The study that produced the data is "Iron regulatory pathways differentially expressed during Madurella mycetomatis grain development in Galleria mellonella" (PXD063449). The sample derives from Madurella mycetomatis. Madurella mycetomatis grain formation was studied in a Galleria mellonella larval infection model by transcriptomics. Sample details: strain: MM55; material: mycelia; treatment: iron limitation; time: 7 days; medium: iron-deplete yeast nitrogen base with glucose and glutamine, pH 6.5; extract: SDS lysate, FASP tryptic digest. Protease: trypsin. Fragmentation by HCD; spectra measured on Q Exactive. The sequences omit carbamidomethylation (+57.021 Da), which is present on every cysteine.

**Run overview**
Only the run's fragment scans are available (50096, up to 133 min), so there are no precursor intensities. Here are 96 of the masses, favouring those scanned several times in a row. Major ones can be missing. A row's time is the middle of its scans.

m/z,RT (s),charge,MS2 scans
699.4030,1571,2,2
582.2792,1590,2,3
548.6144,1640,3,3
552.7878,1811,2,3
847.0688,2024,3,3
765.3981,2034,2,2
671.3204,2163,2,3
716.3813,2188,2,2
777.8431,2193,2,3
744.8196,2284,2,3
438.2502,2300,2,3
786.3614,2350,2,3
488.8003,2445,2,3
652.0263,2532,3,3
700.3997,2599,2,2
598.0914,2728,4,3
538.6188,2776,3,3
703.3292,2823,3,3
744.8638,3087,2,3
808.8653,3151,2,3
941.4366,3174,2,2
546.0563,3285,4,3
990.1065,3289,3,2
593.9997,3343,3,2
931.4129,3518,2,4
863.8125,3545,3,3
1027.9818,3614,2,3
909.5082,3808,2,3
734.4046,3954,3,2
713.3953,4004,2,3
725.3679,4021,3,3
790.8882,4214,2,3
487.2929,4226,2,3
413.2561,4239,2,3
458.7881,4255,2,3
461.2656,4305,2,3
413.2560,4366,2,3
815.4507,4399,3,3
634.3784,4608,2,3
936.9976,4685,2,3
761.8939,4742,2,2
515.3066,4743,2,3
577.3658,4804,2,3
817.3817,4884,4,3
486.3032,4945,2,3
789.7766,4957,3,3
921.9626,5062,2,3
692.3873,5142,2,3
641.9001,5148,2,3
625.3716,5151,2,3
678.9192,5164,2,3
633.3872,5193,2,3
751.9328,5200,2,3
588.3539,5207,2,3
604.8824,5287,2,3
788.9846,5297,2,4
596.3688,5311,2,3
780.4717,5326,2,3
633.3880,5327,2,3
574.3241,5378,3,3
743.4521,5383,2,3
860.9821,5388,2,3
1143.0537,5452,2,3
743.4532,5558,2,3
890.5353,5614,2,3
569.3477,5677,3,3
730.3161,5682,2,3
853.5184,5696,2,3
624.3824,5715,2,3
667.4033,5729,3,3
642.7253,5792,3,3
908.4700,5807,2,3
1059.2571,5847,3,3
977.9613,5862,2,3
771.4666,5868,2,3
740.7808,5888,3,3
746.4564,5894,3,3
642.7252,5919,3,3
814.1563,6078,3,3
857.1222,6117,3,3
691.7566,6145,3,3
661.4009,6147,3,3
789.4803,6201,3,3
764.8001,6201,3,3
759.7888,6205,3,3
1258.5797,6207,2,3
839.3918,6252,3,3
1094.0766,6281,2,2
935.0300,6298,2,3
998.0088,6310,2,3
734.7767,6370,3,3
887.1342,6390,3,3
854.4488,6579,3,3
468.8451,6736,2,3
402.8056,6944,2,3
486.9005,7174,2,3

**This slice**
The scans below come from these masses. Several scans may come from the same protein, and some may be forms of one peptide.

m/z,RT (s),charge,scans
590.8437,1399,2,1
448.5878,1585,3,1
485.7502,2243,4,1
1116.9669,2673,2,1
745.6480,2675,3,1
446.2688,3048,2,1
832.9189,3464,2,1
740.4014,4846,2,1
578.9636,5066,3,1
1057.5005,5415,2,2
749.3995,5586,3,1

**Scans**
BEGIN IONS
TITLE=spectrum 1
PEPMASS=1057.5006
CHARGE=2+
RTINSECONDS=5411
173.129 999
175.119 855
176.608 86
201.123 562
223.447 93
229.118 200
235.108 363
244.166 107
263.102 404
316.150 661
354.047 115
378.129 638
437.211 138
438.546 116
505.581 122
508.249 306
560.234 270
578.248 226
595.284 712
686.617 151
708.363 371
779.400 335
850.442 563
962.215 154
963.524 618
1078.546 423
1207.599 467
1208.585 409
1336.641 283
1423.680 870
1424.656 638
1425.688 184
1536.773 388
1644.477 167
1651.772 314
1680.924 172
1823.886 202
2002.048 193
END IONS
Leading candidate: SIDFDLSEEDIAAISAFDR - 99%
Explained peaks: 173.13 -> a2; 175.12 -> y1; 201.12 -> b2; 229.12 -> int(ID); 235.11 -> int(DF-CO); 263.10 -> int(DF); 316.15 -> b3; 378.13 -> int(DFD); 437.21 -> y3; 508.25 -> y4; 560.23 -> b5-H2O; 578.25 -> b5; 595.28 -> y5; 708.36 -> y6; 779.40 -> y7; 850.44 -> y8; 963.52 -> y9; 1078.55 -> y10; 1207.60 -> y11; 1336.64 -> y12; 1423.68 -> y13; 1536.77 -> y14; 1651.77 -> y15

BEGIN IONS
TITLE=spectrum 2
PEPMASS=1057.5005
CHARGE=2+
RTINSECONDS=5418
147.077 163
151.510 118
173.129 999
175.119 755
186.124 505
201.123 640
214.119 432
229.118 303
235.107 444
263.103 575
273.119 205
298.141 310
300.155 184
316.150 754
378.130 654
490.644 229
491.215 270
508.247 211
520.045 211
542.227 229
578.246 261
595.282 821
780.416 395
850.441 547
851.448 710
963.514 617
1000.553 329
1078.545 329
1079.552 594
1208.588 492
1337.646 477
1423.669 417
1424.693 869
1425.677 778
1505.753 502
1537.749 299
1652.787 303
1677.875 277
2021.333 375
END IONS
The same precursor as scan 1 and at about the same time. Recurring here: scan 1's b5, y1, y4, y5, y8, y9, y10 and y13.
Leading candidate: SIDFDLSEEDIAAISAFDR - 99%
Explained peaks: 173.13 -> a2; 175.12 -> y1; 201.12 -> b2; 273.12 -> y2-NH3; 298.14 -> b3-H2O; 300.16 -> int(DIA); 316.15 -> b3; 378.13 -> int(DFD); 491.22 -> int(IDFD); 508.25 -> y4; 578.25 -> b5; 595.28 -> y5; 850.44 -> y8; 963.51 -> y9; 1078.55 -> y10; 1423.67 -> y13

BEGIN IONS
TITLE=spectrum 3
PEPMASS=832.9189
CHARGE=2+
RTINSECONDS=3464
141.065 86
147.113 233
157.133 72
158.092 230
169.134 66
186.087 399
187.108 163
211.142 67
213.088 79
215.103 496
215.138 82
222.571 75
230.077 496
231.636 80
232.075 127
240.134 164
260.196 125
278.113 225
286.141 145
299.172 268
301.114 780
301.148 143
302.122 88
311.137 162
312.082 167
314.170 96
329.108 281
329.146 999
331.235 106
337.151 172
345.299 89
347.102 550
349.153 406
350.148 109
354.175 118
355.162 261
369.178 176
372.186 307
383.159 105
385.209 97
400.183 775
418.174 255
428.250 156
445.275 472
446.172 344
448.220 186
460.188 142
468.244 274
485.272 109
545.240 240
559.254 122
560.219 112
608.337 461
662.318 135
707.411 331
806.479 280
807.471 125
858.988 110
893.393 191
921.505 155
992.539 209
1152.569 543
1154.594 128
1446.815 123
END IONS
Leading candidate: VDNAICADVVYNAIK - 99%
Explained peaks: 147.11 -> y1; 187.11 -> a2; 215.10 -> b2; 260.20 -> y2; 286.14 -> int(ADV); 299.17 -> int(NAI); 301.11 -> int(DNA); 301.15 -> a3; 311.14 -> b3-H2O; 314.17 -> int(DVV); 329.15 -> b3; 331.24 -> y3; 347.10 -> int(CAD); 349.15 -> int(YNA); 372.19 -> a4; 383.16 -> b4-NH3; 385.21 -> int(ADVV); 400.18 -> b4; 428.25 -> y4-NH3; 445.28 -> y4; 446.17 -> int(CADV); 448.22 -> int(VYNA); 460.19 -> int(ICAD); 608.34 -> y5; 707.41 -> y6; 806.48 -> y7; 921.51 -> y8; 992.54 -> y9; 1152.57 -> y10

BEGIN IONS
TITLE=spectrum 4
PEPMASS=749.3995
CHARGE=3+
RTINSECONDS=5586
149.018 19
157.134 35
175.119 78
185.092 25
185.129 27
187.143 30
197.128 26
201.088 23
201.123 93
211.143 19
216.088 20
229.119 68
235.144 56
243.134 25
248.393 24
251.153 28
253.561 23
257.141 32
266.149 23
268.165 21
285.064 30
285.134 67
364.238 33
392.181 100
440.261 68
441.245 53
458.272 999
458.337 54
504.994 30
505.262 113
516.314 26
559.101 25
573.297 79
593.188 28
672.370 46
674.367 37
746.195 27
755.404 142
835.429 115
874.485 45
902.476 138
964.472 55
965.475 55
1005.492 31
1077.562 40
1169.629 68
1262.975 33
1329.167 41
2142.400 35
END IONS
Leading candidate: DLYLIHFPVALEYVDPSVR - 99%
Explained peaks: 157.13 -> int(AL-CO); 175.12 -> y1; 185.09 -> int(PS); 185.13 -> int(AL); 197.13 -> int(PV); 201.12 -> a2; 229.12 -> b2; 243.13 -> int(LE); 257.14 -> int(HF-CO); 268.17 -> int(PVA); 285.13 -> int(HF); 392.18 -> b3; 440.26 -> y4-H2O; 441.25 -> y4-NH3; 458.27 -> y4; 505.26 -> b4; 573.30 -> y5; 672.37 -> y6; 755.40 -> b6; 835.43 -> y7; 874.49 -> a7; 902.48 -> b7; 964.47 -> y8; 965.48 -> y8 isotope; 1077.56 -> y9; 1169.63 -> b10

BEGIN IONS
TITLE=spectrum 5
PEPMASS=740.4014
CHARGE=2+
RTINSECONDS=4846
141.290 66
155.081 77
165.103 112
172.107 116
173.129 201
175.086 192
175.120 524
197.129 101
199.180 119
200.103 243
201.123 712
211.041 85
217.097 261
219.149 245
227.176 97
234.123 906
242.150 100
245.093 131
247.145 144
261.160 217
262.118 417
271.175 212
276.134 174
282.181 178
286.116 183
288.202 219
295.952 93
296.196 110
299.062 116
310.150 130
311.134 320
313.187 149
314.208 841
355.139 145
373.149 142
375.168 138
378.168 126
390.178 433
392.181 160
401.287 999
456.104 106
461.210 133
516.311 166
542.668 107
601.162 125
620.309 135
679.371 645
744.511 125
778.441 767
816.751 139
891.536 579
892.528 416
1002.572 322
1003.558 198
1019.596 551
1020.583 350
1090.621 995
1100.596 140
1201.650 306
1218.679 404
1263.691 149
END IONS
Leading candidate: NFQAQLVYDLLR - 99%
Explained peaks: 172.11 -> int(QA-CO); 175.12 -> y1; 199.18 -> int(LL-CO); 200.10 -> int(QA); 227.18 -> int(LL); 234.12 -> a2; 242.15 -> int(QL); 245.09 -> b2-NH3; 262.12 -> b2; 271.18 -> y2-NH3; 276.13 -> int(FQ); 288.20 -> y2; 313.19 -> int(AQL); 373.15 -> b3-NH3; 378.17 -> int(VYD); 390.18 -> b3; 392.18 -> int(YDL); 401.29 -> y3; 461.21 -> b4; 516.31 -> y4; 679.37 -> y5; 778.44 -> y6; 891.54 -> y7; 1002.57 -> y8-NH3; 1019.60 -> y8; 1090.62 -> y9; 1201.65 -> y10-NH3; 1218.68 -> y10

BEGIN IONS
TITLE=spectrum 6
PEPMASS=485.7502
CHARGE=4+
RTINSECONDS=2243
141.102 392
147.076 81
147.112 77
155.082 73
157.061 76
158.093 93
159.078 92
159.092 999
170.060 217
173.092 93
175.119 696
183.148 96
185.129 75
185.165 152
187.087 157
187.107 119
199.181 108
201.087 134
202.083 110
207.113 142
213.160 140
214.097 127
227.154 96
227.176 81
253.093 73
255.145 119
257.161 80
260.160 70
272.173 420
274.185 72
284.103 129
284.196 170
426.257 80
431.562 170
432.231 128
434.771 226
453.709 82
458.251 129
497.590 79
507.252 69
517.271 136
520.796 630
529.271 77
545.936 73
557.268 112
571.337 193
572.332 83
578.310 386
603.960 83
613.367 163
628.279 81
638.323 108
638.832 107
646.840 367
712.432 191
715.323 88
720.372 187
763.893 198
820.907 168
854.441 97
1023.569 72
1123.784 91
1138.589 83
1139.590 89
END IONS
Leading candidate: LWNSFHDGDRVEPIVR - 99%
Explained peaks: 158.09 -> y1-NH3; 159.09 -> immonium W; 175.12 -> y1; 185.17 -> int(IV-CO); 202.08 -> int(NS); 213.16 -> int(IV); 253.09 -> int(HD); 257.16 -> y2-NH3; 272.17 -> a2; 274.19 -> y2; 426.26 -> y7-NH3++; 431.56 -> y11+++; 434.77 -> y7++; 520.80 -> y9++; 578.31 -> y10++; 613.37 -> y5; 638.32 -> y11-NH3++; 646.84 -> y11++; 712.43 -> y6; 720.37 -> y12++; 763.89 -> y13++; 820.91 -> y14++; 1138.59 -> y10-NH3; 1139.59 -> y10-NH3 isotope

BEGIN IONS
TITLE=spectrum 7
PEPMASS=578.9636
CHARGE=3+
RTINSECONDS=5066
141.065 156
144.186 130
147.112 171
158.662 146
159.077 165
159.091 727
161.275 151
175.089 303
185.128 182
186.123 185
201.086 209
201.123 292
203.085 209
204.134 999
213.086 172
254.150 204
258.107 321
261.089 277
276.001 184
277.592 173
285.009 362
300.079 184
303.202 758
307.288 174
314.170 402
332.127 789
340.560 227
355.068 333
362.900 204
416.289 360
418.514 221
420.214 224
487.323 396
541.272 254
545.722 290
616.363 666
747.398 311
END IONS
Leading candidate: ASIQETWTAMEALVGK - 99%
Explained peaks: 141.07 -> b2-H2O; 147.11 -> y1; 159.08 -> b2; 159.09 -> immonium W; 175.09 -> int(AM-CO); 185.13 -> int(AL); 186.12 -> y2-H2O; 201.09 -> int(EA); 201.12 -> int(SI); 203.09 -> int(AM); 204.13 -> y2; 254.15 -> b3-H2O; 258.11 -> int(QE); 261.09 -> int(ME); 303.20 -> y3; 314.17 -> int(EAL); 332.13 -> int(AME); 416.29 -> y4; 487.32 -> y5; 616.36 -> y6; 747.40 -> y7

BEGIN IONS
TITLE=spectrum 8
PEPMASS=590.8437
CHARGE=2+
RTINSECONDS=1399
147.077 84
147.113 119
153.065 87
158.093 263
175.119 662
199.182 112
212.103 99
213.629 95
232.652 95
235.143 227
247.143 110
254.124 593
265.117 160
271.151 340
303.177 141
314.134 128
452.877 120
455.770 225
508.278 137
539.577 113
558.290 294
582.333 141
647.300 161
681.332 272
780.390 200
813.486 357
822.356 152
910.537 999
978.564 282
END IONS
Leading candidate: NRPPSEVLLR - 99%
Explained peaks: 158.09 -> y1-NH3; 175.12 -> y1; 254.12 -> b2-NH3; 271.15 -> b2; 314.13 -> int(PSE); 455.77 -> y8++; 582.33 -> precursor-NH3++; 681.33 -> b6; 813.49 -> y7; 910.54 -> y8

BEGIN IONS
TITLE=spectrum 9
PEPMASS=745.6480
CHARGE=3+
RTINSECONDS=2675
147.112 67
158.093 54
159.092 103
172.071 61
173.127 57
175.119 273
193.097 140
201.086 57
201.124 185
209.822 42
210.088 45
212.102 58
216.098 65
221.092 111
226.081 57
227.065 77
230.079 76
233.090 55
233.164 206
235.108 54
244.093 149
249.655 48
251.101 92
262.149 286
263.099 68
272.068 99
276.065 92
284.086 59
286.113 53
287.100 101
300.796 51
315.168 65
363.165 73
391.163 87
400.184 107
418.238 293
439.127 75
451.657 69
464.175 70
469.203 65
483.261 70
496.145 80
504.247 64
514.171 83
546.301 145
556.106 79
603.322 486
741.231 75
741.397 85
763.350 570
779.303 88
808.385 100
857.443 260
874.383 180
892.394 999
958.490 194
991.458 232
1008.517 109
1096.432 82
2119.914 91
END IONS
Leading candidate: LFDGACDYGNEVECGQGVSR selected as M+2 - 95%
Explained peaks: 158.09 -> y1-NH3; 172.07 -> int(GN); 175.12 -> y1; 193.10 -> int(YG-CO); 216.10 -> int(NE-CO); 221.09 -> int(YG); 226.08 -> int(NE-H2O); 233.16 -> a2; 244.09 -> int(NE); 262.15 -> y2; 276.07 -> int(CD); 391.16 -> int(FDGA); 400.18 -> int(GNEV); 418.24 -> y4; 439.13 -> int(CDY); 464.18 -> int(YGNE); 504.25 -> b5; 546.30 -> y5; 603.32 -> y6; 763.35 -> y7; 779.30 -> b7; 874.38 -> y8-H2O; 892.39 -> y8; 991.46 -> y9

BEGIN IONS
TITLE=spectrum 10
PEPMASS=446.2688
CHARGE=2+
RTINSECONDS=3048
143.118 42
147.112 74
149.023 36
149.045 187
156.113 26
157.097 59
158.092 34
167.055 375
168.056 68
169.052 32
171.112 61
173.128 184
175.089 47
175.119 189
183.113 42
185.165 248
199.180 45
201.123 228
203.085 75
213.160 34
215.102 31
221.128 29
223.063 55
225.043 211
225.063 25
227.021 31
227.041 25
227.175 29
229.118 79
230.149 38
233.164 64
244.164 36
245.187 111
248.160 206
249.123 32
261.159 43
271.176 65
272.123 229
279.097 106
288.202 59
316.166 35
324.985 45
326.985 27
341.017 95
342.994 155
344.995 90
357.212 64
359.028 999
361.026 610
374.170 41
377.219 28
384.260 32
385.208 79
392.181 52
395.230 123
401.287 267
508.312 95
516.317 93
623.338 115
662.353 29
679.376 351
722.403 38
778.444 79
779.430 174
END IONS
Compared with scan 5, the neutral mass is about 588.27 Da lighter. Recurring here: scan 5's y1, y2, y3, y4, y5 and y6.
Leading candidate: LVYDLLR - 99%
Explained peaks: 158.09 -> y1-NH3; 175.12 -> y1; 185.17 -> a2; 213.16 -> b2; 271.18 -> y2-NH3; 288.20 -> y2; 384.26 -> y3-NH3; 392.18 -> int(YDL); 401.29 -> y3; 516.32 -> y4; 662.35 -> y5-NH3; 679.38 -> y5; 778.44 -> y6

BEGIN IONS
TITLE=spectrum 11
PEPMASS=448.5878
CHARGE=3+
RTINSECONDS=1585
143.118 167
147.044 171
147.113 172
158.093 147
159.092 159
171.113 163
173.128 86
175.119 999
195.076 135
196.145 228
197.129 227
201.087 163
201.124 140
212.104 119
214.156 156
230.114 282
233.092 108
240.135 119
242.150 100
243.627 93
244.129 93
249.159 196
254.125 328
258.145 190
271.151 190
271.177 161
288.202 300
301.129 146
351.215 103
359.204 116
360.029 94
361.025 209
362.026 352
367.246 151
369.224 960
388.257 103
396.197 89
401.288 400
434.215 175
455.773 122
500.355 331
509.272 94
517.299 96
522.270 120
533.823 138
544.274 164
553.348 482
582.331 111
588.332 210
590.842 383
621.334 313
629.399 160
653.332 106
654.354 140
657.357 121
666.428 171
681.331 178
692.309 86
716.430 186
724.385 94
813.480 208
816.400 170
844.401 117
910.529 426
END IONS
Relative to scan 8, the neutral mass is about 163.07 Da heavier. Recurring here: that scan's y1, y7, y8 and y8++. Shifted by that mass: that scan's b2 to 434.22 (b3 here), b6 to 844.40 (b7 here).
Leading candidate: YNRPPSEVLLR - 99%
Explained peaks: 158.09 -> y1-NH3; 175.12 -> y1; 271.18 -> y2-NH3; 288.20 -> y2; 351.22 -> int(RPP); 401.29 -> y3; 434.22 -> b3; 455.77 -> y8++; 500.36 -> y4; 533.82 -> y9++; 582.33 -> y10-NH3++; 590.84 -> y10++; 629.40 -> y5; 716.43 -> y6; 813.48 -> y7; 816.40 -> a7; 844.40 -> b7; 910.53 -> y8

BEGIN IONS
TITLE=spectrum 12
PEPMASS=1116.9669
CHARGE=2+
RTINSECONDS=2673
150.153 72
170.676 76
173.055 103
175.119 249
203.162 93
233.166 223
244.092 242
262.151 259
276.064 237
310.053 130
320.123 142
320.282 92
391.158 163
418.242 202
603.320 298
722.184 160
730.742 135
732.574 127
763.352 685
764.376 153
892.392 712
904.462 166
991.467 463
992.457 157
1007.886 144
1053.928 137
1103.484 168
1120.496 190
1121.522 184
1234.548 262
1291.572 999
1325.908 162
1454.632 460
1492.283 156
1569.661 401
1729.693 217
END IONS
Leading candidate: LFDGACDYGNEVECGQGVSR - 99%
Explained peaks: 173.06 -> int(DG); 175.12 -> y1; 233.17 -> a2; 244.09 -> int(NE); 262.15 -> y2; 276.06 -> int(CD); 320.12 -> int(FDG); 391.16 -> int(FDGA); 418.24 -> y4; 603.32 -> y6; 763.35 -> y7; 892.39 -> y8; 991.47 -> y9; 1103.48 -> y10-NH3; 1120.50 -> y10; 1234.55 -> y11; 1291.57 -> y12; 1454.63 -> y13; 1569.66 -> y14; 1729.69 -> y15

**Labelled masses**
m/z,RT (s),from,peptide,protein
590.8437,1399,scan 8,NRPPSEVLLR,NAD(P)H-dependent D-xylose reductase XYR1 (A0A175WGS1)
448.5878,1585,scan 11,YNRPPSEVLLR,NAD(P)H-dependent D-xylose reductase XYR1 (A0A175WGS1)
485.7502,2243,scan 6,LWNSFHDGDRVEPIVR,NAD(P)H-dependent D-xylose reductase XYR1 (A0A175WGS1)
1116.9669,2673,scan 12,LFDGACDYGNEVECGQGVSR,NAD(P)H-dependent D-xylose reductase XYR1 (A0A175WGS1)
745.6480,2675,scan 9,LFDGACDYGNEVECGQGVSR selected as M+2,NAD(P)H-dependent D-xylose reductase XYR1 (A0A175WGS1)
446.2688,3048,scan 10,LVYDLLR,NAD(P)H-dependent D-xylose reductase XYR1 (A0A175WGS1)
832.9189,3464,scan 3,VDNAICADVVYNAIK,NAD(P)H-dependent D-xylose reductase XYR1 (A0A175WGS1)
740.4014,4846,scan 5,NFQAQLVYDLLR,NAD(P)H-dependent D-xylose reductase XYR1 (A0A175WGS1)
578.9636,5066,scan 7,ASIQETWTAMEALVGK,NAD(P)H-dependent D-xylose reductase XYR1 (A0A175WGS1)
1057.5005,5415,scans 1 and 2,SIDFDLSEEDIAAISAFDR,NAD(P)H-dependent D-xylose reductase XYR1 (A0A175WGS1)
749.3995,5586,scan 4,DLYLIHFPVALEYVDPSVR,NAD(P)H-dependent D-xylose reductase XYR1 (A0A175WGS1)

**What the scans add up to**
- Scans 1, 2, 3, 4, 5, 6, 7, 8, 9, 10, 11 and 12: 10 peptides of NAD(P)H-dependent D-xylose reductase XYR1 (MMYC01_200658, A0A175WGS1). These scans cover residues 23-37, 42-61, 79-94, 106-124, 142-157, 167-178, 249-259 and 284-302 of its 322 residues.